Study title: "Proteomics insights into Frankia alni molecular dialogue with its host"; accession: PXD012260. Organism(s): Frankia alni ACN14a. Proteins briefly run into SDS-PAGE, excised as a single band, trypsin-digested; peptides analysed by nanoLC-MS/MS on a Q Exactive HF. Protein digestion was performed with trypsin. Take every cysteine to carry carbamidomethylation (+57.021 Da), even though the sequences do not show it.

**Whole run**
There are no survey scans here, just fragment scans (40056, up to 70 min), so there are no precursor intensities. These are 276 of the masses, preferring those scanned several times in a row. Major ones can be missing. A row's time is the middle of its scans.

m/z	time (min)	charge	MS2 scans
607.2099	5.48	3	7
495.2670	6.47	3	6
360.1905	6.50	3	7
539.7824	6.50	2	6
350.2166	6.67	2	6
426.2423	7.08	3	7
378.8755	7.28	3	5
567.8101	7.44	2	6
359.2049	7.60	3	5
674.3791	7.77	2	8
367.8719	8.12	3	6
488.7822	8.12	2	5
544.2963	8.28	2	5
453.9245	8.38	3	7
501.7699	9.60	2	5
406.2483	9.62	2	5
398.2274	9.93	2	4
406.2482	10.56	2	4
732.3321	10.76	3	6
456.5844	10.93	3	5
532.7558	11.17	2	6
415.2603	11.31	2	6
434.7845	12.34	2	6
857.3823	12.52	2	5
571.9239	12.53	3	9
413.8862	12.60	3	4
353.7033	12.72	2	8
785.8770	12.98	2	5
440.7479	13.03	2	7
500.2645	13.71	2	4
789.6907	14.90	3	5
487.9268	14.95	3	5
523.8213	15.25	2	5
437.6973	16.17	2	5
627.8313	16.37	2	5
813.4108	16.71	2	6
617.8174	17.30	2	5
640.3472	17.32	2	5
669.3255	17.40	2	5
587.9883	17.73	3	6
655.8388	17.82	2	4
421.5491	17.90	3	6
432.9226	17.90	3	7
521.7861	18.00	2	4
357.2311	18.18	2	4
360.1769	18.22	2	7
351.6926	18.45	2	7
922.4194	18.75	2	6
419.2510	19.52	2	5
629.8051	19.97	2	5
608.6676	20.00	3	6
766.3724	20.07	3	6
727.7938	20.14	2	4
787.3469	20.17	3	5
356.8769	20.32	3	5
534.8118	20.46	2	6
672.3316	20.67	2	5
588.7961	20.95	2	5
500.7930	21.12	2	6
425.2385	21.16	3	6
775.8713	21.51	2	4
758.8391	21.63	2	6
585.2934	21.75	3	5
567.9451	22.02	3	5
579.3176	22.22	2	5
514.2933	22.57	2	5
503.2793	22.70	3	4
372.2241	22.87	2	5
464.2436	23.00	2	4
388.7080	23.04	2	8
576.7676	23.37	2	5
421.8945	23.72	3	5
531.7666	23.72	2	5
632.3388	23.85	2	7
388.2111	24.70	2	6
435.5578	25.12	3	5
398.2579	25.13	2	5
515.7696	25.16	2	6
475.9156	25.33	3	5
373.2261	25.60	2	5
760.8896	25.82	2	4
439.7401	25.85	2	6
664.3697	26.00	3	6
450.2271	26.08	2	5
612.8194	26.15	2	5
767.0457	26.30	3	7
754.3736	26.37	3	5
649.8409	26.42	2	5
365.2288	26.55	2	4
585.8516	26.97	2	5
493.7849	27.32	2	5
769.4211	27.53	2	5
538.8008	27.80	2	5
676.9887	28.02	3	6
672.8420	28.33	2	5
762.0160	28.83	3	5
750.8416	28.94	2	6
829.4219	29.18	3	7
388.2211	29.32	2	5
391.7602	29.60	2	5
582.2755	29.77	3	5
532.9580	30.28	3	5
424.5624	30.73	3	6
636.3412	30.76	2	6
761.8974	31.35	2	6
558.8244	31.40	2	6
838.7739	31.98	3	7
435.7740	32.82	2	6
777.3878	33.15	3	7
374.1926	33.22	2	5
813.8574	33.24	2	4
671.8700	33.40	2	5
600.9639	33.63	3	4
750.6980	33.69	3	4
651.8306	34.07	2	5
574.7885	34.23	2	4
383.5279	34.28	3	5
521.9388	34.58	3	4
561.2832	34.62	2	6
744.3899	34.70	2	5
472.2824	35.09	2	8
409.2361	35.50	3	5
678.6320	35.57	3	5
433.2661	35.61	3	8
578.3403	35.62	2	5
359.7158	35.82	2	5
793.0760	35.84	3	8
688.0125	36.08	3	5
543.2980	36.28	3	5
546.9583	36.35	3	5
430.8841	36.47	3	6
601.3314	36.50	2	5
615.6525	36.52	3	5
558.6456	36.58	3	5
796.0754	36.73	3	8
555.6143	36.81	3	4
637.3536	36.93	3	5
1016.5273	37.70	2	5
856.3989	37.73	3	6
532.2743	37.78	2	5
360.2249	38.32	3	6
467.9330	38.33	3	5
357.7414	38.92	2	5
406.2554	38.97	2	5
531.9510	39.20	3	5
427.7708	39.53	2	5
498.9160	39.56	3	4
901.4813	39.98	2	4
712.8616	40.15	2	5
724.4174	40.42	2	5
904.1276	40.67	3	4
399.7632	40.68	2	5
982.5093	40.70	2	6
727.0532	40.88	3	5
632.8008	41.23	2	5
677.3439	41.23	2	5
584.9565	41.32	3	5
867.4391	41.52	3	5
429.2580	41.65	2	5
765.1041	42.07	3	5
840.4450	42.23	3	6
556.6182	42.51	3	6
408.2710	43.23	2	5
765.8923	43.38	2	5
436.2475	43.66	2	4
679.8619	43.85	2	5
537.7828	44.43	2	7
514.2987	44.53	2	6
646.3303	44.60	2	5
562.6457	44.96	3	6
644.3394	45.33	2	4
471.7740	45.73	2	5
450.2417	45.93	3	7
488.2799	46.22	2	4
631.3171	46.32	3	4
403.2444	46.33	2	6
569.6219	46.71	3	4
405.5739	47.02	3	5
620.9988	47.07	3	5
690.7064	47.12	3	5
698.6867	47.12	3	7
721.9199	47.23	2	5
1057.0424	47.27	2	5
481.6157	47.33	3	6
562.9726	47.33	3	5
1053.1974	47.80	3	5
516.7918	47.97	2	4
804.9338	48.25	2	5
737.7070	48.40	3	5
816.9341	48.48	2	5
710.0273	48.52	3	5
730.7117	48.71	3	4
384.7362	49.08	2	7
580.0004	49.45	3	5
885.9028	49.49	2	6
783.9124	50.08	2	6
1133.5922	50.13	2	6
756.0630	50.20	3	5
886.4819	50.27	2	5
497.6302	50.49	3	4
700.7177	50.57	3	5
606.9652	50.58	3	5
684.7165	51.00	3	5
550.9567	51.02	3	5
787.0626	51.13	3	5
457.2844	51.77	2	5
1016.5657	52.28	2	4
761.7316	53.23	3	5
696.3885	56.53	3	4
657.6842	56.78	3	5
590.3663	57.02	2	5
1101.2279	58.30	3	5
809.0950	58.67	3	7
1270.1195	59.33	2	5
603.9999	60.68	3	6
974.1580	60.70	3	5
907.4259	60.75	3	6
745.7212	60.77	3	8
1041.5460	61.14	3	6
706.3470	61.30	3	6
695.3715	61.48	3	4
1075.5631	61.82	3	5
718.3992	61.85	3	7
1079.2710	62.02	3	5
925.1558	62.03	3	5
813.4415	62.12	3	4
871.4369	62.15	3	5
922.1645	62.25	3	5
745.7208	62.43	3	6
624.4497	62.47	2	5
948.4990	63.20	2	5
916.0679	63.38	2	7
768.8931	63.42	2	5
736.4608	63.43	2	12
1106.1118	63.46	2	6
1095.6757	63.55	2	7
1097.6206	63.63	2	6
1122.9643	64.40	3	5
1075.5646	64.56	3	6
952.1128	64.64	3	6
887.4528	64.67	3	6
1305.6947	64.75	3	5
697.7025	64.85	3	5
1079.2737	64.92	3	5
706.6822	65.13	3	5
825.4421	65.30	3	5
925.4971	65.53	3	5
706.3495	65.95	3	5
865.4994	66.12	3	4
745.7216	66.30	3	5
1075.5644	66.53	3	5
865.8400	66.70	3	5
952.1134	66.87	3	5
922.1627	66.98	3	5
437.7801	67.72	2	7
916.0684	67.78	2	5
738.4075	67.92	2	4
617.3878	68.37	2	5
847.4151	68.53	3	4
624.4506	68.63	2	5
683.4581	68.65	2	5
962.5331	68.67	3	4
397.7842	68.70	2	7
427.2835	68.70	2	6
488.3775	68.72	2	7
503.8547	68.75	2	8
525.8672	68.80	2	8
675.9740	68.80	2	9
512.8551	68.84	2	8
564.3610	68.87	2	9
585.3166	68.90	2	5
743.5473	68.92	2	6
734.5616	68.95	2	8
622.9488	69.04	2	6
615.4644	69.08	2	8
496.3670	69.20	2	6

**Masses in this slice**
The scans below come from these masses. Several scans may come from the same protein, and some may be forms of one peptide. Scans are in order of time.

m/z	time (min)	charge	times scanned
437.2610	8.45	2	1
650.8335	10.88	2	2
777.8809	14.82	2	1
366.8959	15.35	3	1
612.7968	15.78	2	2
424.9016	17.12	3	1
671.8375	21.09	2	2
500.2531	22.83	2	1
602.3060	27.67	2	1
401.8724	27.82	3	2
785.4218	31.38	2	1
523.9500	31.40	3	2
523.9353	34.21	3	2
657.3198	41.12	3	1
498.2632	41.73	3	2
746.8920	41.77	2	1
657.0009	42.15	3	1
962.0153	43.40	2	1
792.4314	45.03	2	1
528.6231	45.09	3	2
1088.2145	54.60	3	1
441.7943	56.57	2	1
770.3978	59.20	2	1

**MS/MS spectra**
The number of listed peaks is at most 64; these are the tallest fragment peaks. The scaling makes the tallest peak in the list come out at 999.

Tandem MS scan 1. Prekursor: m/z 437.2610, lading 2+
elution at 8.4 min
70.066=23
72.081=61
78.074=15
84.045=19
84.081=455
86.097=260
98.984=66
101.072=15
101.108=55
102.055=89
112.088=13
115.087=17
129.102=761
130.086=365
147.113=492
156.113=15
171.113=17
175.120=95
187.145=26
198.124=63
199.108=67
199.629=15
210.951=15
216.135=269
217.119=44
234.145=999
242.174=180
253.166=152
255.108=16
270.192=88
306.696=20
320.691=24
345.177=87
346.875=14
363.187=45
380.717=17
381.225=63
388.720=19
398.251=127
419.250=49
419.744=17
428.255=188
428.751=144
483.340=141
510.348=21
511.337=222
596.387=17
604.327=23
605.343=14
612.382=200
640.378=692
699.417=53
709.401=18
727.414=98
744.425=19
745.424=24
Assigned peaks:
| m/z | ion |
|---|---|
| 147.113 | y1 |
| 234.145 | y2 |
| 363.187 | y3 |
| 604.327 | y5 |
| 380.717 | y6^2 |
| 270.192 | b2 |
| 398.251 | b3 |
| 511.337 | b4 |
| 640.378 | b5 |
| 320.691 | b5^2 |
| 727.414 | b6 |
| 129.102 | y1-H2O |
| 130.086 | y1-NH3 |
| 216.135 | y2-H2O |
| 217.119 | y2-NH3 |
| 345.177 | y3-H2O |
| 253.166 | b2-NH3 |
| 381.225 | b3-NH3 |
| 709.401 | b6-H2O |
| 483.340 | a4 |
| 612.382 | a5 |
| 699.417 | a6 |
| 428.255 | precursor-H2O^2 |
| 428.751 | precursor-NH3^2 |
| 84.045 | imm E-H2O |
| 84.081 | imm K-NH3 |
| 86.097 | imm L/I |
| 101.072 | imm Q |
| 101.108 | imm K |
| 102.055 | imm E |
| 112.088 | imm R-NH3 |
Peptide call: IRQIESK [secure, 99%]

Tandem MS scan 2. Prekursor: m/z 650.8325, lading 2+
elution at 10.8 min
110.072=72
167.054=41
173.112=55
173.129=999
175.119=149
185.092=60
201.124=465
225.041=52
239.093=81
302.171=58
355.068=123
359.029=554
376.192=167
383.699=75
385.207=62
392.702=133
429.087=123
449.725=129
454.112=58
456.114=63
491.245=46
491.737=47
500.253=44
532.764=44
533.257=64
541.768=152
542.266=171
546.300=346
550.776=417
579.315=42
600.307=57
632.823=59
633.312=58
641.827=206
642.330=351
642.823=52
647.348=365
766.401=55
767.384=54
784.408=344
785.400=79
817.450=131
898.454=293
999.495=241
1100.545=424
Assigned peaks:
| m/z | ion |
|---|---|
| 175.119 | y1 |
| 376.192 | y3 |
| 546.300 | y5 |
| 647.348 | y6 |
| 784.408 | y7 |
| 392.702 | y7^2 |
| 898.454 | y8 |
| 449.725 | y8^2 |
| 999.495 | y9 |
| 500.253 | y9^2 |
| 1100.545 | y10 |
| 550.776 | y10^2 |
| 600.307 | y11^2 |
| 201.124 | b2 |
| 302.171 | b3 |
| 766.401 | y7-H2O |
| 767.384 | y7-NH3 |
| 383.699 | y7-H2O^2 |
| 491.245 | y9-H2O^2 |
| 491.737 | y9-NH3^2 |
| 541.768 | y10-H2O^2 |
| 542.266 | y10-NH3^2 |
| 385.207 | b4-H2O |
| 173.129 | a2 |
| 641.827 | precursor-H2O^2 |
| 110.072 | imm H |
Peptide call: TVTTNHTGISNR [secure, 99%]

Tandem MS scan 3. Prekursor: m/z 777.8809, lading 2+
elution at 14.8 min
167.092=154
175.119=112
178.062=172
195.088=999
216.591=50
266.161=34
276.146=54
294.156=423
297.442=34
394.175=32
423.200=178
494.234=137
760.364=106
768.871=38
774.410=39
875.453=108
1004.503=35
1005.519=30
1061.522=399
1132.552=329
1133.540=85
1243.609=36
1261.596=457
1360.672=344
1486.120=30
Assigned peaks:
| m/z | ion |
|---|---|
| 175.119 | y1 |
| 774.410 | y7 |
| 875.453 | y8 |
| 1004.503 | y9 |
| 1061.522 | y10 |
| 1132.552 | y11 |
| 1261.596 | y12 |
| 1360.672 | y13 |
| 195.088 | b2 |
| 294.156 | b3 |
| 423.200 | b4 |
| 494.234 | b5 |
| 276.146 | b3-H2O |
| 167.092 | a2 |
| 266.161 | a3 |
| 768.871 | precursor-H2O^2 |
Peptide call: GHVEAGETTEQAAVR [secure, 99%]

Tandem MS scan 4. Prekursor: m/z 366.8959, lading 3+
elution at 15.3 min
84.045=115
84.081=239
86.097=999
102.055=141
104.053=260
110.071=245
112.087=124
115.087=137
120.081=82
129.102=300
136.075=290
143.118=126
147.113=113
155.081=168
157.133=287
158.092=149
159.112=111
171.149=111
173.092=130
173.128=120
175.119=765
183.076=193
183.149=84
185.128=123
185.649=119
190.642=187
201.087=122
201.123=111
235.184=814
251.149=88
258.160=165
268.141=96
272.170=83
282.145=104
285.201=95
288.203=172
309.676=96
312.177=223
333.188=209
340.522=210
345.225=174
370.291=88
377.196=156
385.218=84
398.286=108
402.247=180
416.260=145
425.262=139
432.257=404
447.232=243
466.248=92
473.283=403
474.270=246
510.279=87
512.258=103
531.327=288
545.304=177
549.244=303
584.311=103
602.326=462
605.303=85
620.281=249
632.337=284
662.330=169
Assigned peaks:
| m/z | ion |
|---|---|
| 175.119 | y1 |
| 288.203 | y2 |
| 402.247 | y3 |
| 473.283 | y4 |
| 602.326 | y5 |
| 285.201 | b2 |
| 398.286 | b3 |
| 158.092 | y1-NH3 |
| 385.218 | y3-NH3 |
| 584.311 | y5-H2O |
| 190.642 | b3-H2O^2 |
| 370.291 | a3 |
| 84.045 | imm E-H2O |
| 84.081 | imm K-NH3 |
| 86.097 | imm L/I |
| 102.055 | imm E |
| 112.087 | imm R-NH3 |
Peptide call: RKLVEANLR [secure, 99%]

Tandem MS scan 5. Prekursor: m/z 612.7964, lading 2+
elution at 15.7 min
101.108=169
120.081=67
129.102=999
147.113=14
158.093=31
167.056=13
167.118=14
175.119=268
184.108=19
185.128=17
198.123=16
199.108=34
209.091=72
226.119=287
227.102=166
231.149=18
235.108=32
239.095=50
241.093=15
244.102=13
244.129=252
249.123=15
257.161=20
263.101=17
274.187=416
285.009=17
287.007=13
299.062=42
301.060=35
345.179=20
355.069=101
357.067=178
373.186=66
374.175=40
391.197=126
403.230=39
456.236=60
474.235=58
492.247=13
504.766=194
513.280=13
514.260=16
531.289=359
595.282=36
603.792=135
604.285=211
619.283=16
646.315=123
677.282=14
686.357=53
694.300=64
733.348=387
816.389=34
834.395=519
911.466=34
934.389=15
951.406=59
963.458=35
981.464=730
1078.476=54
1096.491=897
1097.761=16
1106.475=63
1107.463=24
Assigned peaks:
| m/z | ion |
|---|---|
| 175.119 | y1 |
| 274.187 | y2 |
| 403.230 | y3 |
| 531.289 | y4 |
| 646.315 | y5 |
| 733.348 | y6 |
| 834.395 | y7 |
| 981.464 | y8 |
| 1096.491 | y9 |
| 244.129 | b2 |
| 391.197 | b3 |
| 492.247 | b4 |
| 694.300 | b6 |
| 951.406 | b8 |
| 158.093 | y1-NH3 |
| 257.161 | y2-NH3 |
| 513.280 | y4-H2O |
| 514.260 | y4-NH3 |
| 816.389 | y7-H2O |
| 963.458 | y8-H2O |
| 1078.476 | y9-H2O |
| 226.119 | b2-H2O |
| 227.102 | b2-NH3 |
| 373.186 | b3-H2O |
| 374.175 | b3-NH3 |
| 474.235 | b4-H2O |
| 677.282 | b6-NH3 |
| 101.108 | a1 |
| 603.792 | precursor-H2O^2 |
| 604.285 | precursor-NH3^2 |
| 235.108 | internal-DF-CO |
| 249.123 | internal-FT |
| 263.101 | internal-DF |
| 120.081 | imm F |
Peptide call: KDFTSDQEVR [secure, 99%]

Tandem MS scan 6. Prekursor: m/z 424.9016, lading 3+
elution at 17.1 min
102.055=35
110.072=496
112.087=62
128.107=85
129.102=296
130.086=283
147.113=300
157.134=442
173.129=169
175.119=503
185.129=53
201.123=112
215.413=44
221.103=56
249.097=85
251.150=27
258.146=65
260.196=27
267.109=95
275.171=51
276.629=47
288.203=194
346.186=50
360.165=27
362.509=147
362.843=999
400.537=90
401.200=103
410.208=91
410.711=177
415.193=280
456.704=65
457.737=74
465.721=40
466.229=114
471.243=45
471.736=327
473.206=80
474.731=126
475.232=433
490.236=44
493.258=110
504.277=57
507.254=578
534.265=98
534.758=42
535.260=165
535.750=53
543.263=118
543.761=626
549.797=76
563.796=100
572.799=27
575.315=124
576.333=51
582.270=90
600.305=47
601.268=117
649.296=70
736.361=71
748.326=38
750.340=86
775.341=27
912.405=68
Assigned peaks:
| m/z | ion |
|---|---|
| 147.113 | y1 |
| 260.196 | y2 |
| 415.193 | b6^2 |
| 471.736 | b7^2 |
| 507.254 | b8^2 |
| 563.796 | b9^2 |
| 129.102 | y1-H2O |
| 130.086 | y1-NH3 |
| 549.797 | y9-H2O^2 |
| 102.055 | imm E |
| 112.087 | imm R-NH3 |
Peptide call: RREEEELALK [probable, 90%]

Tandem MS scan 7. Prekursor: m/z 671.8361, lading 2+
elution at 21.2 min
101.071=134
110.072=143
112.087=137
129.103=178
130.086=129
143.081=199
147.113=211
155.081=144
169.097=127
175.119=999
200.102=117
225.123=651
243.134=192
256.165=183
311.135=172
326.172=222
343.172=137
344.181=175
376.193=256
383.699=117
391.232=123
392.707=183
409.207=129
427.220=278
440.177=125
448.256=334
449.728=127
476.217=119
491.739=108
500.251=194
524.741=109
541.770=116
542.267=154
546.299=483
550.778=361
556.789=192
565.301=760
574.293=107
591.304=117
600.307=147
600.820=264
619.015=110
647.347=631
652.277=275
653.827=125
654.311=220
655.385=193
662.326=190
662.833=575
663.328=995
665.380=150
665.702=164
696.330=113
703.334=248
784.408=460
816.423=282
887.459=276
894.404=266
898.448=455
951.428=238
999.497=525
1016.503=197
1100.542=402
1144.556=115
Against scan 2, this peptide measures about 42.01 Da heavier. The peaks in common include that scan's y7^2, y8, y8^2, y9, y9^2, y10, y10^2 and y11^2. Shifted by that mass: that scan's b2 to 243.134, b3 to 344.181.
Assigned peaks:
| m/z | ion |
|---|---|
| 175.119 | y1 |
| 376.193 | y3 |
| 546.299 | y5 |
| 647.347 | y6 |
| 784.408 | y7 |
| 392.707 | y7^2 |
| 898.448 | y8 |
| 449.728 | y8^2 |
| 999.497 | y9 |
| 500.251 | y9^2 |
| 1100.542 | y10 |
| 550.778 | y10^2 |
| 600.307 | y11^2 |
| 243.134 | b2 |
| 344.181 | b3 |
| 696.330 | b6 |
| 383.699 | y7-H2O^2 |
| 491.739 | y9-NH3^2 |
| 541.770 | y10-H2O^2 |
| 542.267 | y10-NH3^2 |
| 591.304 | y11-H2O^2 |
| 225.123 | b2-H2O |
| 326.172 | b3-H2O |
| 427.220 | b4-H2O |
| 662.833 | precursor-H2O^2 |
| 663.328 | precursor-NH3^2 |
| 110.072 | imm H |
| 112.087 | imm R-NH3 |
Peptide call: [+42.0106]-TVTTNHTGISNR [secure, 99%]
Probably mixed in: QAQEAIEEQAAR/2 at m/z 672.33, with b2 200.102, y5 574.293, y6 703.334, y7 816.423, y8 887.459, y9 1016.503, y10 1144.556

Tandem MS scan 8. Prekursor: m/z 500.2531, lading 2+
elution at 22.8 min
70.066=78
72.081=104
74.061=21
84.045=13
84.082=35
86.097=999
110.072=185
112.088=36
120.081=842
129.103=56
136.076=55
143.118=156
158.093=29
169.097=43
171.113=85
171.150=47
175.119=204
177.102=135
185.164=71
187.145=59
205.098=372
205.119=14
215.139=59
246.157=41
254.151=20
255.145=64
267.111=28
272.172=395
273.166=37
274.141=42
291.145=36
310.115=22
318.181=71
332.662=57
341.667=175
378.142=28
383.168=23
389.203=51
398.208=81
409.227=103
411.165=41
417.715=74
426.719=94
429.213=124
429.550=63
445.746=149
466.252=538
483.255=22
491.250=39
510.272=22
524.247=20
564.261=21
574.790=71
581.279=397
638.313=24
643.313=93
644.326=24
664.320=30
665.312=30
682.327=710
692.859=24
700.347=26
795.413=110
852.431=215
Assigned peaks:
| m/z | ion |
|---|---|
| 175.119 | y1 |
| 272.172 | y2 |
| 409.227 | y3 |
| 466.252 | y4 |
| 581.279 | y5 |
| 291.145 | y5^2 |
| 682.327 | y6 |
| 341.667 | y6^2 |
| 795.413 | y7 |
| 398.208 | y7^2 |
| 852.431 | y8 |
| 426.719 | y8^2 |
| 205.098 | b2 |
| 318.181 | b3 |
| 158.093 | y1-NH3 |
| 255.145 | y2-NH3 |
| 664.320 | y6-H2O |
| 332.662 | y6-H2O^2 |
| 389.203 | y7-H2O^2 |
| 417.715 | y8-H2O^2 |
| 177.102 | a2 |
| 491.250 | precursor-H2O^2 |
| 143.118 | internal-GL-CO |
| 171.113 | internal-GL |
| 187.145 | internal-LT-CO |
| 215.139 | internal-LT |
| 310.115 | internal-DGH |
| 411.165 | internal-TDGH |
| 70.066 | imm P |
| 74.061 | imm T |
| 86.097 | imm L/I |
| 110.072 | imm H |
| 112.088 | imm R-NH3 |
| 120.081 | imm F |
Peptide call: FGLTDGHPR [secure, 99%]

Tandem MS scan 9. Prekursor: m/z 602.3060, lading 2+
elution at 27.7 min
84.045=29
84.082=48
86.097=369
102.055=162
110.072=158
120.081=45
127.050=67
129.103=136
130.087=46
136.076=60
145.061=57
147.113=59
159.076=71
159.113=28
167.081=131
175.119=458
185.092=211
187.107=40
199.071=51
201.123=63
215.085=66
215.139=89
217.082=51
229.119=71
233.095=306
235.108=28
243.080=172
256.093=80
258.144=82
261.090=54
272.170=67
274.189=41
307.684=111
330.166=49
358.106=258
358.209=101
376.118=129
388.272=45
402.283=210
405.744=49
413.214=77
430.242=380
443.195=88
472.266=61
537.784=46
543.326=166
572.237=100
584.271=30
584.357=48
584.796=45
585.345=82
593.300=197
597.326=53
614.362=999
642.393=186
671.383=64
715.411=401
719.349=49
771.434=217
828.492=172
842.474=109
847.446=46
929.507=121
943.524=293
Assigned peaks:
| m/z | ion |
|---|---|
| 175.119 | y1 |
| 274.189 | y2 |
| 402.283 | y3 |
| 614.362 | y5 |
| 307.684 | y5^2 |
| 715.411 | y6 |
| 358.209 | y6^2 |
| 828.492 | y7 |
| 943.524 | y8 |
| 472.266 | y8^2 |
| 537.784 | y9^2 |
| 261.090 | b2 |
| 376.118 | b3 |
| 405.744 | y7-H2O^2 |
| 243.080 | b2-H2O |
| 358.106 | b3-H2O |
| 572.237 | b5-H2O |
| 102.055 | a1 |
| 233.095 | a2 |
| 593.300 | precursor-H2O^2 |
| 201.123 | internal-DL-CO |
| 215.139 | internal-LT |
| 229.119 | internal-DL |
| 330.166 | internal-DLT |
| 84.045 | imm E-H2O |
| 84.082 | imm K-NH3 |
| 86.097 | imm L/I |
Peptide call: EMDLTPDKVR [secure, 99%]
Probably mixed in: GSESAEVIPTGR/2 at m/z 601.80, with b2 145.061, y4 430.242, y5 543.326, y6 642.393, y7 771.434, y8 842.474, y9 929.507

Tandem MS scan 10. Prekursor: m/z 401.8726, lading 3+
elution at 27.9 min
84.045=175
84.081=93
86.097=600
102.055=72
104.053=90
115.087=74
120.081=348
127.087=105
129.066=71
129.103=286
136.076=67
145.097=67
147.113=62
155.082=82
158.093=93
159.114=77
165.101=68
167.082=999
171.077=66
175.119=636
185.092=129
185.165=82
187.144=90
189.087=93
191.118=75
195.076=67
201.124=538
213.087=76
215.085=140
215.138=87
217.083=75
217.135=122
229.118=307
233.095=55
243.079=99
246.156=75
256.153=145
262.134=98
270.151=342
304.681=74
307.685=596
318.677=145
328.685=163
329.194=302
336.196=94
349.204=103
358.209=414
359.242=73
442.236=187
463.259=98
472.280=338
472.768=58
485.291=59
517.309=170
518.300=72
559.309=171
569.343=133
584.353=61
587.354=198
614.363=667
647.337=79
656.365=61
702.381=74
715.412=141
Same neutral mass as scan 9, at another charge and at about the same time. The peaks in common include that scan's y1, y5, y5^2, y6 and y6^2.
Assigned peaks:
| m/z | ion |
|---|---|
| 175.119 | y1 |
| 517.309 | y4 |
| 614.363 | y5 |
| 307.685 | y5^2 |
| 715.412 | y6 |
| 358.209 | y6^2 |
| 158.093 | y1-NH3 |
| 349.204 | y6-H2O^2 |
| 463.259 | y8-H2O^2 |
| 243.079 | b2-H2O |
| 102.055 | a1 |
| 233.095 | a2 |
| 84.045 | imm E-H2O |
| 84.081 | imm K-NH3 |
| 86.097 | imm L/I |
| 104.053 | imm M |
Peptide call: EMDLTPDKVR [probable, 90%]

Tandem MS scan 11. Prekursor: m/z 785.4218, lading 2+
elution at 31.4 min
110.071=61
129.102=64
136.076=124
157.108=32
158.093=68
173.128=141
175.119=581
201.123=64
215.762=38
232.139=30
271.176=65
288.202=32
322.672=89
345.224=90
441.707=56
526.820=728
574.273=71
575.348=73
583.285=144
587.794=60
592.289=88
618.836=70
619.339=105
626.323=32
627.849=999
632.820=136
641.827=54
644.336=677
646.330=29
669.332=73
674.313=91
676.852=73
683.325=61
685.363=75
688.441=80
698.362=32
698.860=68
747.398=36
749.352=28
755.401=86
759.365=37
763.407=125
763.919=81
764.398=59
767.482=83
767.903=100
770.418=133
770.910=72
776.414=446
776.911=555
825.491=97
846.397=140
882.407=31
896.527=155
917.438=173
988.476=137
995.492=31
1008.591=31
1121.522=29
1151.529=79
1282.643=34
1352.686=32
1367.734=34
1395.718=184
Assigned peaks:
| m/z | ion |
|---|---|
| 175.119 | y1 |
| 288.202 | y2 |
| 575.348 | y5 |
| 688.441 | y6 |
| 825.491 | y7 |
| 896.527 | y8 |
| 526.820 | y9^2 |
| 627.849 | y11^2 |
| 685.363 | y12^2 |
| 201.123 | b2 |
| 674.313 | b6 |
| 882.407 | b8 |
| 441.707 | b8^2 |
| 995.492 | b9 |
| 592.289 | b11^2 |
| 1282.643 | b12 |
| 641.827 | b12^2 |
| 1395.718 | b13 |
| 698.362 | b13^2 |
| 157.108 | y1-H2O |
| 158.093 | y1-NH3 |
| 271.176 | y2-NH3 |
| 618.836 | y11-H2O^2 |
| 619.339 | y11-NH3^2 |
| 1352.686 | y12-NH3 |
| 676.852 | y12-NH3^2 |
| 583.285 | b11-H2O^2 |
| 632.820 | b12-H2O^2 |
| 173.128 | a2 |
| 1367.734 | a13 |
| 776.414 | precursor-H2O^2 |
| 776.911 | precursor-NH3^2 |
| 110.071 | imm H |
Peptide call: SIDSDRAHLTSVLR [secure, 99%]

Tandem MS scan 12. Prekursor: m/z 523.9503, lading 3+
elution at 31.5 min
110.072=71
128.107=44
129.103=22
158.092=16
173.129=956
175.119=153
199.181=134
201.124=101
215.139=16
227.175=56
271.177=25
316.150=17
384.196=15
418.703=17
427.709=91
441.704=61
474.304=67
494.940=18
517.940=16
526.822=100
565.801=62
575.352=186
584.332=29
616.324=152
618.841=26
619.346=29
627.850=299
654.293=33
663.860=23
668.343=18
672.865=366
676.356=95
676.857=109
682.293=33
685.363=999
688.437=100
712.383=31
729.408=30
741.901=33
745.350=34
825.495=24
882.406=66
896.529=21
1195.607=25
The same neutral mass as scan 11, at another charge and at about the same time. Shared peaks include scan 11's y1, y5, y6, y7, y8, y9^2, y11^2 and y12^2.
Assigned peaks:
| m/z | ion |
|---|---|
| 175.119 | y1 |
| 474.304 | y4 |
| 575.352 | y5 |
| 688.437 | y6 |
| 825.495 | y7 |
| 896.529 | y8 |
| 526.822 | y9^2 |
| 584.332 | y10^2 |
| 627.850 | y11^2 |
| 685.363 | y12^2 |
| 741.901 | y13^2 |
| 494.940 | y13^3 |
| 201.124 | b2 |
| 316.150 | b3 |
| 745.350 | b7 |
| 882.406 | b8 |
| 441.704 | b8^2 |
| 158.092 | y1-NH3 |
| 271.177 | y2-NH3 |
| 618.841 | y11-H2O^2 |
| 676.356 | y12-H2O^2 |
| 676.857 | y12-NH3^2 |
| 173.129 | a2 |
| 517.940 | precursor-H2O^3 |
| 215.139 | internal-LT |
| 110.072 | imm H |
| 619.346 | y11-H2O^2 M+1 |
Peptide call: SIDSDRAHLTSVLR [secure, 99%]

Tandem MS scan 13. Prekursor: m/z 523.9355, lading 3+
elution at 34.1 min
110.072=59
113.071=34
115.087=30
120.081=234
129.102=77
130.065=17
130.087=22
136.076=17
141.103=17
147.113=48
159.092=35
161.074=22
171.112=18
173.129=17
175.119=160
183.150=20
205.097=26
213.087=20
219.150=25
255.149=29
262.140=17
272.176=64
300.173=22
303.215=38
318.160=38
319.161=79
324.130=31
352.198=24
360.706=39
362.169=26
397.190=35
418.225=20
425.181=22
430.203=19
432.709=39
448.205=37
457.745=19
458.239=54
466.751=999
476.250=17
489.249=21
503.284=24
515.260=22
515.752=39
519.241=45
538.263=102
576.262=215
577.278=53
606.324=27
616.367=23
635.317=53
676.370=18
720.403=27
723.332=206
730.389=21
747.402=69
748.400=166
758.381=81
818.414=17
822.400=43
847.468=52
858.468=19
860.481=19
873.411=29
Assigned peaks:
| m/z | ion |
|---|---|
| 147.113 | y1 |
| 262.140 | y2 |
| 319.161 | y3 |
| 448.205 | y4 |
| 519.241 | y5 |
| 576.262 | y6 |
| 723.332 | y7 |
| 362.169 | y7^2 |
| 822.400 | y8 |
| 352.198 | b3 |
| 538.263 | b5 |
| 635.317 | b6 |
| 318.160 | b6^2 |
| 748.400 | b7 |
| 847.468 | b8 |
| 129.102 | y1-H2O |
| 130.087 | y1-NH3 |
| 730.389 | b7-H2O |
| 720.403 | a7 |
| 324.130 | internal-HGE |
| 425.181 | internal-THGE |
| 110.072 | imm H |
| 120.081 | imm F |
Peptide call: LTHGEPLVFGAEGDK [secure, 99%]

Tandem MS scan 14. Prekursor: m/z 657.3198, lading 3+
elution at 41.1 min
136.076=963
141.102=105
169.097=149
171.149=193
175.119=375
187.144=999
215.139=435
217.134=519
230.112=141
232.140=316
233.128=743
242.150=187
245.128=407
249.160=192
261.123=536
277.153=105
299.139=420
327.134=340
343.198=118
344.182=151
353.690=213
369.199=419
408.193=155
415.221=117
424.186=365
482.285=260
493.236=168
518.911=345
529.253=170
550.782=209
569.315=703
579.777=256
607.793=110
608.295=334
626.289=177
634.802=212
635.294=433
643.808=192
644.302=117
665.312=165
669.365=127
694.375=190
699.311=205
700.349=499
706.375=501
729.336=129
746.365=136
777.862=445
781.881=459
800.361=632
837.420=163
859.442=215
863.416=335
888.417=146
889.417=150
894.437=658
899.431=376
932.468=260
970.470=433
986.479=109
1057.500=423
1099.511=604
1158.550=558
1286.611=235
Assigned peaks:
| m/z | ion |
|---|---|
| 175.119 | y1 |
| 232.140 | y2 |
| 369.199 | y3 |
| 482.285 | y4 |
| 569.315 | y5 |
| 706.375 | y6 |
| 353.690 | y6^2 |
| 837.420 | y7 |
| 894.437 | y8 |
| 1057.500 | y9 |
| 529.253 | y9^2 |
| 1158.550 | y10 |
| 579.777 | y10^2 |
| 1286.611 | y11 |
| 643.808 | y11^2 |
| 700.349 | y12^2 |
| 781.881 | y13^2 |
| 863.416 | y14^2 |
| 608.295 | y15^3 |
| 245.128 | b2 |
| 408.193 | b3 |
| 634.802 | y11-H2O^2 |
| 635.294 | y11-NH3^2 |
| 889.417 | b15-H2O^2 |
| 217.134 | a2 |
| 230.112 | internal-QT |
| 233.128 | internal-PY-CO |
| 242.150 | internal-LQ |
| 249.160 | internal-YL-CO |
| 261.123 | internal-PY |
| 277.153 | internal-YL |
| 299.139 | internal-YY-CO |
| 327.134 | internal-YY |
| 343.198 | internal-LQT |
| 424.186 | internal-PYY |
| 136.076 | imm Y |
Peptide call: FPYYLQTYGMHSIHGR [secure, 99%]

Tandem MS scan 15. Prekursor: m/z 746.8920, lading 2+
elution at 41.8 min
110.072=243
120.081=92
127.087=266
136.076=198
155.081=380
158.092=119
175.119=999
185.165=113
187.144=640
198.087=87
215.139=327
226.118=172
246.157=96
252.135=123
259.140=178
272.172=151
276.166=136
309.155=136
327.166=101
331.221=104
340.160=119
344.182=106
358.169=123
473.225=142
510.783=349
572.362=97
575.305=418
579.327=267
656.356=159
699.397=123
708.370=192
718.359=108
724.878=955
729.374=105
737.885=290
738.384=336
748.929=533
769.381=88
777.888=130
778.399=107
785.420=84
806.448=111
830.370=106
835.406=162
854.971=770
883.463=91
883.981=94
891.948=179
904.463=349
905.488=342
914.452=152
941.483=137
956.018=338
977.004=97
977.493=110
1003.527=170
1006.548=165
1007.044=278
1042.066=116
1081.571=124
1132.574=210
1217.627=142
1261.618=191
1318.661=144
Assigned peaks:
| m/z | ion |
|---|---|
| 175.119 | y1 |
| 276.166 | y2 |
| 579.327 | y5 |
| 708.370 | y6 |
| 510.783 | y9^2 |
| 575.305 | y10^2 |
| 215.139 | b2 |
| 344.182 | b3 |
| 473.225 | b4 |
| 785.420 | b7 |
| 914.452 | b8 |
| 1217.627 | b11 |
| 1318.661 | b12 |
| 158.092 | y1-NH3 |
| 259.140 | y2-NH3 |
| 904.463 | y8-NH3 |
| 1003.527 | y9-NH3 |
| 1132.574 | y10-NH3 |
| 1261.618 | y11-NH3 |
| 187.144 | a2 |
| 737.885 | precursor-H2O^2 |
| 738.384 | precursor-NH3^2 |
| 120.081 | imm F |
Peptide call: TLEEVGREFGVTR [secure, 99%]

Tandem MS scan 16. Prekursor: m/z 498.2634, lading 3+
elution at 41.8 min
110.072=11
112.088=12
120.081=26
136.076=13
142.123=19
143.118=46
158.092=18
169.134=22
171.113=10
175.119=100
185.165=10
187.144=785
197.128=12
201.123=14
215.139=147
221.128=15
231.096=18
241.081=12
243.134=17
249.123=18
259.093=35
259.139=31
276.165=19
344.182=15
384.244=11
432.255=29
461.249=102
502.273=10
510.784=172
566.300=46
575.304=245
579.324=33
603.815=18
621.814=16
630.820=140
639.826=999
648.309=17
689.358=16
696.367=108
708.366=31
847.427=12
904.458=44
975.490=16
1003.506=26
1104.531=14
The same neutral mass as scan 15, at another charge and at about the same time. Recurring here: scan 15's b2, b3, y1, y2, y5, y6, y9^2 and y10^2.
Assigned peaks:
| m/z | ion |
|---|---|
| 175.119 | y1 |
| 276.165 | y2 |
| 432.255 | y4 |
| 579.324 | y5 |
| 708.366 | y6 |
| 461.249 | y8^2 |
| 510.784 | y9^2 |
| 575.304 | y10^2 |
| 639.826 | y11^2 |
| 696.367 | y12^2 |
| 215.139 | b2 |
| 344.182 | b3 |
| 158.092 | y1-NH3 |
| 259.139 | y2-NH3 |
| 904.458 | y8-NH3 |
| 502.273 | y9-NH3^2 |
| 566.300 | y10-H2O^2 |
| 630.820 | y11-H2O^2 |
| 197.128 | b2-H2O |
| 187.144 | a2 |
| 201.123 | internal-VT |
| 231.096 | internal-EE-CO |
| 241.081 | internal-EE-H2O |
| 243.134 | internal-LE |
| 259.093 | internal-EE |
| 112.088 | imm R-NH3 |
| 120.081 | imm F |
Peptide call: TLEEVGREFGVTR [secure, 99%]

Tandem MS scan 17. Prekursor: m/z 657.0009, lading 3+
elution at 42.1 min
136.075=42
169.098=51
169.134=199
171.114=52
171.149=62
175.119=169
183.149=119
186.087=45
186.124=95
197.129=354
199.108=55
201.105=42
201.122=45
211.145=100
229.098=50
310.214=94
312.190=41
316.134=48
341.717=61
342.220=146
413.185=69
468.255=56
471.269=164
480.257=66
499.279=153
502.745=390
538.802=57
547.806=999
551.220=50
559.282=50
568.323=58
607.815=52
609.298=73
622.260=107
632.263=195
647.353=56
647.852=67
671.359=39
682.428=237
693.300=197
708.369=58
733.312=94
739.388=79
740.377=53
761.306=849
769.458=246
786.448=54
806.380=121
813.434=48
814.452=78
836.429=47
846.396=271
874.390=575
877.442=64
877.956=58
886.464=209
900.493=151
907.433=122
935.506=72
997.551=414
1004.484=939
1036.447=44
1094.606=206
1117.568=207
Assigned peaks:
| m/z | ion |
|---|---|
| 175.119 | y1 |
| 682.428 | y6 |
| 341.717 | y6^2 |
| 769.458 | y7 |
| 900.493 | y8 |
| 997.551 | y9 |
| 499.279 | y9^2 |
| 1094.606 | y10 |
| 547.806 | y10^2 |
| 632.263 | b6 |
| 761.306 | b7 |
| 874.390 | b8 |
| 538.802 | y10-H2O^2 |
| 733.312 | a7 |
| 846.396 | a8 |
| 171.114 | internal-PT-CO |
| 183.149 | internal-IP-CO |
| 199.108 | internal-PT |
| 201.122 | internal-TV |
| 211.145 | internal-IP |
| 310.214 | internal-VLP |
| 316.134 | internal-PMS |
| 413.185 | internal-PPMS |
| 342.220 | y6^2 M+1 |
Peptide call: SREGSDEIPPMSPTVLPR via the M+1 peak [probable, 90%]

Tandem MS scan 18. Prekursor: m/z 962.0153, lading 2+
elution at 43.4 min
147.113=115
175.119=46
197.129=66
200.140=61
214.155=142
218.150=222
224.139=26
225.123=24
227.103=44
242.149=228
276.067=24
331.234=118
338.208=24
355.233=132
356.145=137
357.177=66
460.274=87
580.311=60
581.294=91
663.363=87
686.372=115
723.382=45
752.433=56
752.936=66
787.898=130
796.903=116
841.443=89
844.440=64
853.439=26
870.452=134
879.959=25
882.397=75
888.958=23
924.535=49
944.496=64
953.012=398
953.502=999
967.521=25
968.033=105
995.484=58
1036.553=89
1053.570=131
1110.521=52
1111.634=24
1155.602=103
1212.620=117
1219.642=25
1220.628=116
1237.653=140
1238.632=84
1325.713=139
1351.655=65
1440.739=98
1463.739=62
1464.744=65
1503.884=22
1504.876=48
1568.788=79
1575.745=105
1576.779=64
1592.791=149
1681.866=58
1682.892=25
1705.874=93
Assigned peaks:
| m/z | ion |
|---|---|
| 147.113 | y1 |
| 218.150 | y2 |
| 331.234 | y3 |
| 460.274 | y4 |
| 686.372 | y6 |
| 870.452 | y8 |
| 1155.602 | y10 |
| 1212.620 | y11 |
| 1325.713 | y12 |
| 663.363 | y12^2 |
| 1440.739 | y13 |
| 1568.788 | y14 |
| 1681.866 | y15 |
| 841.443 | y15^2 |
| 242.149 | b2 |
| 355.233 | b3 |
| 924.535 | b8 |
| 1053.570 | b9 |
| 1237.653 | b11 |
| 1463.739 | b13 |
| 1592.791 | b14 |
| 796.903 | b14^2 |
| 1705.874 | b15 |
| 853.439 | b15^2 |
| 888.958 | b16^2 |
| 200.140 | y2-H2O |
| 224.139 | b2-H2O |
| 225.123 | b2-NH3 |
| 338.208 | b3-NH3 |
| 580.311 | b5-H2O |
| 581.294 | b5-NH3 |
| 1036.553 | b9-NH3 |
| 1219.642 | b11-H2O |
| 1220.628 | b11-NH3 |
| 723.382 | b13-H2O^2 |
| 1575.745 | b14-NH3 |
| 787.898 | b14-H2O^2 |
| 844.440 | b15-H2O^2 |
| 879.959 | b16-H2O^2 |
| 214.155 | a2 |
| 953.012 | precursor-H2O^2 |
| 953.502 | precursor-NH3^2 |
| 227.103 | internal-EP |
| 356.145 | internal-PEE |
| 357.177 | internal-LQD |
| 1464.744 | b13 M+1 |
Peptide call: QLLQDLGREPSPEEIAK [secure, 99%]

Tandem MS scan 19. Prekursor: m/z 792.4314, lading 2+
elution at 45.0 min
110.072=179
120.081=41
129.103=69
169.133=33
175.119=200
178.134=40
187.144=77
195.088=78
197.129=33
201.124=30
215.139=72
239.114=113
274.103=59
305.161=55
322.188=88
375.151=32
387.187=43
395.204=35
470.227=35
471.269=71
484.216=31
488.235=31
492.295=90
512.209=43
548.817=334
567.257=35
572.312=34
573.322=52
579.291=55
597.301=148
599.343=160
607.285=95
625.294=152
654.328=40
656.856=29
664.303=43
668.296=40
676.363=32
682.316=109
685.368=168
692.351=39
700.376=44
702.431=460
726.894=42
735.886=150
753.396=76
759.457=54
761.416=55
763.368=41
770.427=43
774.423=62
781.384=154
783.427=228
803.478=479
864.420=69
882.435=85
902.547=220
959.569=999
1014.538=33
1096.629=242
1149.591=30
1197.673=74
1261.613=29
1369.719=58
Assigned peaks:
| m/z | ion |
|---|---|
| 175.119 | y1 |
| 322.188 | y2 |
| 492.295 | y4 |
| 702.431 | y6 |
| 803.478 | y7 |
| 902.547 | y8 |
| 959.569 | y9 |
| 1096.629 | y10 |
| 548.817 | y10^2 |
| 1197.673 | y11 |
| 599.343 | y11^2 |
| 656.856 | y12^2 |
| 1369.719 | y13 |
| 685.368 | y13^2 |
| 735.886 | y14^2 |
| 215.139 | b2 |
| 387.187 | b4 |
| 488.235 | b5 |
| 625.294 | b6 |
| 682.316 | b7 |
| 781.384 | b8 |
| 882.435 | b9 |
| 1149.591 | b12 |
| 305.161 | y2-NH3 |
| 676.363 | y13-H2O^2 |
| 197.129 | b2-H2O |
| 470.227 | b5-H2O |
| 607.285 | b6-H2O |
| 664.303 | b7-H2O |
| 763.368 | b8-H2O |
| 864.420 | b9-H2O |
| 187.144 | a2 |
| 597.301 | a6 |
| 783.427 | precursor-H2O^2 |
| 195.088 | internal-HG |
| 201.124 | internal-VT |
| 239.114 | internal-TH |
| 274.103 | internal-TGD |
| 375.151 | internal-TGDT |
| 395.204 | internal-THGV |
| 110.072 | imm H |
| 120.081 | imm F |
Peptide call: LTGDTHGVTPIGIFR [secure, 99%]

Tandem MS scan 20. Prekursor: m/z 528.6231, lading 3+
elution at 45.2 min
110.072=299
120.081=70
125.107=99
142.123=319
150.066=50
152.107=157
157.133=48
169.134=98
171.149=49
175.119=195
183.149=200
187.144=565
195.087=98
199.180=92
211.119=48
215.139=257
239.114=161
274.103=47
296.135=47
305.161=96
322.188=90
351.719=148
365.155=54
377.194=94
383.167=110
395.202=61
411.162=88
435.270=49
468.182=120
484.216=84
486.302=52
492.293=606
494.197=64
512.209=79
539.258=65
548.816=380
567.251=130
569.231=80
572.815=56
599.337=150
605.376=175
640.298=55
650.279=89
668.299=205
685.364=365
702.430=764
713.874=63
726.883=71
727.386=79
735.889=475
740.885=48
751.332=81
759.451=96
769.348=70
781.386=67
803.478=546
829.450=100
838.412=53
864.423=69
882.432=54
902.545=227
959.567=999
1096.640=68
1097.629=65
Same neutral mass as scan 19, at another charge and at about the same time. Shared peaks include scan 19's y6, y7, y8, y9, y10^2, y11^2, y13^2 and y14^2.
Assigned peaks:
| m/z | ion |
|---|---|
| 175.119 | y1 |
| 322.188 | y2 |
| 435.270 | y3 |
| 492.293 | y4 |
| 605.376 | y5 |
| 702.430 | y6 |
| 351.719 | y6^2 |
| 803.478 | y7 |
| 902.545 | y8 |
| 959.567 | y9 |
| 548.816 | y10^2 |
| 599.337 | y11^2 |
| 685.364 | y13^2 |
| 735.889 | y14^2 |
| 215.139 | b2 |
| 781.386 | b8 |
| 882.432 | b9 |
| 305.161 | y2-NH3 |
| 726.883 | y14-H2O^2 |
| 864.423 | b9-H2O |
| 187.144 | a2 |
| 195.087 | internal-HG |
| 211.119 | internal-TH-CO |
| 239.114 | internal-TH |
| 274.103 | internal-TGD |
| 296.135 | internal-THG |
| 395.202 | internal-THGV |
| 411.162 | internal-GDTH |
| 110.072 | imm H |
| 120.081 | imm F |
| 727.386 | y14-H2O^2 M+1 |
Peptide call: LTGDTHGVTPIGIFR [secure, 99%]

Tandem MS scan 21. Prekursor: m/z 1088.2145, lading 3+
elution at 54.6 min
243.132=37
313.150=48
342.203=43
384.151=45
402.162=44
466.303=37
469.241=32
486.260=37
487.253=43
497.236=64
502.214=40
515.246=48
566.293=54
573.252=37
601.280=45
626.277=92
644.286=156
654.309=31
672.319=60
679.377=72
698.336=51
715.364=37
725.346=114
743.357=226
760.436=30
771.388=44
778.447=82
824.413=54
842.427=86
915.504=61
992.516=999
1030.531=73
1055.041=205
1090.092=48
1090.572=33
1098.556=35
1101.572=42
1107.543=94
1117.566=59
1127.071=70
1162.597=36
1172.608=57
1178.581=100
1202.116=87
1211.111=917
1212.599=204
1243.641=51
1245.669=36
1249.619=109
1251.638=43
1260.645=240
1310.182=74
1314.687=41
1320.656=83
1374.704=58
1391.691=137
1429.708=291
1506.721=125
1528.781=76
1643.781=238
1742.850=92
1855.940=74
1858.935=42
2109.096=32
Assigned peaks:
| m/z | ion |
|---|---|
| 992.516 | y9 |
| 1107.543 | y10 |
| 1178.581 | y11 |
| 1249.619 | y12 |
| 1320.656 | y13 |
| 1391.691 | y14 |
| 1506.721 | y15 |
| 1643.781 | y16 |
| 1742.850 | y17 |
| 1855.940 | y18 |
| 1055.041 | y21^2 |
| 1098.556 | y22^2 |
| 1127.071 | y23^2 |
| 1162.597 | y24^2 |
| 1211.111 | y25^2 |
| 1260.645 | y26^2 |
| 1310.182 | y27^2 |
| 1374.704 | y28^2 |
| 402.162 | b5 |
| 515.246 | b6 |
| 644.286 | b7 |
| 743.357 | b8 |
| 842.427 | b9 |
| 1202.116 | y25-H2O^2 |
| 384.151 | b5-H2O |
| 497.236 | b6-H2O |
| 626.277 | b7-H2O |
| 725.346 | b8-H2O |
| 824.413 | b9-H2O |
| 487.253 | a6 |
| 715.364 | a8 |
| 243.132 | internal-LE |
| 313.150 | internal-PSQ |
| 342.203 | internal-LEV |
| 466.303 | internal-PGVLV |
Peptide call: AADGSLEVVPAGSPGVLVHDAAAADPSQSFALSR [secure, 99%]

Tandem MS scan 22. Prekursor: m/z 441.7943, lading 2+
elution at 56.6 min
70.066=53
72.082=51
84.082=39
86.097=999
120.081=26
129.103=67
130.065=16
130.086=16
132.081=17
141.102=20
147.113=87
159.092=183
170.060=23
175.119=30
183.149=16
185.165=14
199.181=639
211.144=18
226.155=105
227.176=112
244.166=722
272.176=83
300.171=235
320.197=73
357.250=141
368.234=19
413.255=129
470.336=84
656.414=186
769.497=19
Assigned peaks:
| m/z | ion |
|---|---|
| 147.113 | y1 |
| 244.166 | y2 |
| 357.250 | y3 |
| 470.336 | y4 |
| 656.414 | y5 |
| 769.497 | y6 |
| 227.176 | b2 |
| 413.255 | b3 |
| 129.103 | y1-H2O |
| 130.086 | y1-NH3 |
| 226.155 | y2-H2O |
| 320.197 | y5-NH3^2 |
| 199.181 | a2 |
| 183.149 | internal-LP-CO |
| 211.144 | internal-LP |
| 272.176 | internal-LW-CO |
| 300.171 | internal-LW |
| 70.066 | imm P |
| 84.082 | imm K-NH3 |
| 86.097 | imm L/I |
| 159.092 | imm W |
Peptide call: LLWLLPK [secure, 99%]

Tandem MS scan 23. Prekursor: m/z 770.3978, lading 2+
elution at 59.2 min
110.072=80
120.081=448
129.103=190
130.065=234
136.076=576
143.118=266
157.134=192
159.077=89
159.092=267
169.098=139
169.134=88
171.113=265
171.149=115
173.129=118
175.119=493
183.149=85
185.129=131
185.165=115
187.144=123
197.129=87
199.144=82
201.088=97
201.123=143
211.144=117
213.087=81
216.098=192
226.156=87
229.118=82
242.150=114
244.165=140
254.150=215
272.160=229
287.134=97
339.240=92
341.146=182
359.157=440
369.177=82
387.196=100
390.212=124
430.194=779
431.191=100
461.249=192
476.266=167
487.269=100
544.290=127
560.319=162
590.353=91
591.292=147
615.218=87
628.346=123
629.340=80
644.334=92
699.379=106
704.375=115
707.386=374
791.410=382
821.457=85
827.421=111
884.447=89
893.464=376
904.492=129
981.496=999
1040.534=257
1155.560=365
Assigned peaks:
| m/z | ion |
|---|---|
| 175.119 | y1 |
| 390.212 | y4 |
| 461.249 | y5 |
| 560.319 | y6 |
| 707.386 | y7 |
| 893.464 | y8 |
| 1040.534 | y9 |
| 1155.560 | y10 |
| 171.113 | b2 |
| 272.160 | b3 |
| 254.150 | b3-H2O |
| 143.118 | a2 |
| 244.165 | a3 |
| 216.098 | internal-GGT |
| 287.134 | internal-AGGT |
| 120.081 | imm F |
| 159.092 | imm W |
Peptide call: LGTIDFWFVAGGTR [secure, 99%]

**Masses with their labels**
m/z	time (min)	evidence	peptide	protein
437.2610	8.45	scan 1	IRQIESK	rpoD
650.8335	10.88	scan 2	TVTTNHTGISNR	Oxidoreductase,beta-subunit (Q0RRV0)
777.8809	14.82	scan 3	GHVEAGETTEQAAVR	MutT/nudix family protein (Q0RAQ4)
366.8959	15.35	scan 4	RKLVEANLR	rpoD
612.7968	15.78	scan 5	KDFTSDQEVR	Oxidoreductase,beta-subunit (Q0RRV0)
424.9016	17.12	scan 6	RREEEELALK	rpoD
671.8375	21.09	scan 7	[+42.0106]-TVTTNHTGISNR	Oxidoreductase,beta-subunit (Q0RRV0)
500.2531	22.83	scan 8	FGLTDGHPR	rpoD
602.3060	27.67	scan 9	EMDLTPDKVR	rpoD
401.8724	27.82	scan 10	EMDLTPDKVR	rpoD
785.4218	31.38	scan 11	SIDSDRAHLTSVLR	Oxidoreductase,beta-subunit (Q0RRV0)
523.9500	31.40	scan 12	SIDSDRAHLTSVLR	Oxidoreductase,beta-subunit (Q0RRV0)
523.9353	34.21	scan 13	LTHGEPLVFGAEGDK	Oxidoreductase,beta-subunit (Q0RRV0)
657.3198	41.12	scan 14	FPYYLQTYGMHSIHGR	Oxidoreductase,beta-subunit (Q0RRV0)
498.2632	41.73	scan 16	TLEEVGREFGVTR	rpoD
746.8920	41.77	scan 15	TLEEVGREFGVTR	rpoD
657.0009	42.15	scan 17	SREGSDEIPPMSPTVLPR via the M+1 peak	rpoD
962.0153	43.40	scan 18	QLLQDLGREPSPEEIAK	rpoD
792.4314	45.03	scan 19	LTGDTHGVTPIGIFR	Oxidoreductase,beta-subunit (Q0RRV0)
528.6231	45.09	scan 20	LTGDTHGVTPIGIFR	Oxidoreductase,beta-subunit (Q0RRV0)
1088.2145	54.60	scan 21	AADGSLEVVPAGSPGVLVHDAAAADPSQSFALSR	Oxidoreductase,beta-subunit (Q0RRV0)
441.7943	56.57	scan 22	LLWLLPK	MutT/nudix family protein (Q0RAQ4)
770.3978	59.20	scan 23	LGTIDFWFVAGGTR	MutT/nudix family protein (Q0RAQ4)

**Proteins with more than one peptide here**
- Scans 1, 4, 6, 8, 9, 10, 15, 16, 17 and 18: 8 peptides of RNA polymerase sigma factor SigA (rpoD, Q0RP58). These scans cover residues 8-25, 96-105, 174-182, 266-292, 360-381 and 384-390 of its 409 residues.
- Scans 2, 5, 7, 11, 12, 13, 14, 19, 20 and 21: 7 peptides of Oxidoreductase,beta-subunit (FRAAL1050, Q0RRV0). These scans cover residues 2-13, 28-37, 77-92, 192-205, 246-260 and 265-313 of its 353 residues.
- Scans 3, 22 and 23: 3 peptides of MutT/nudix family protein (FRAAL6863, Q0RAQ4). These scans cover residues 32-53 and 69-82 of its 141 residues.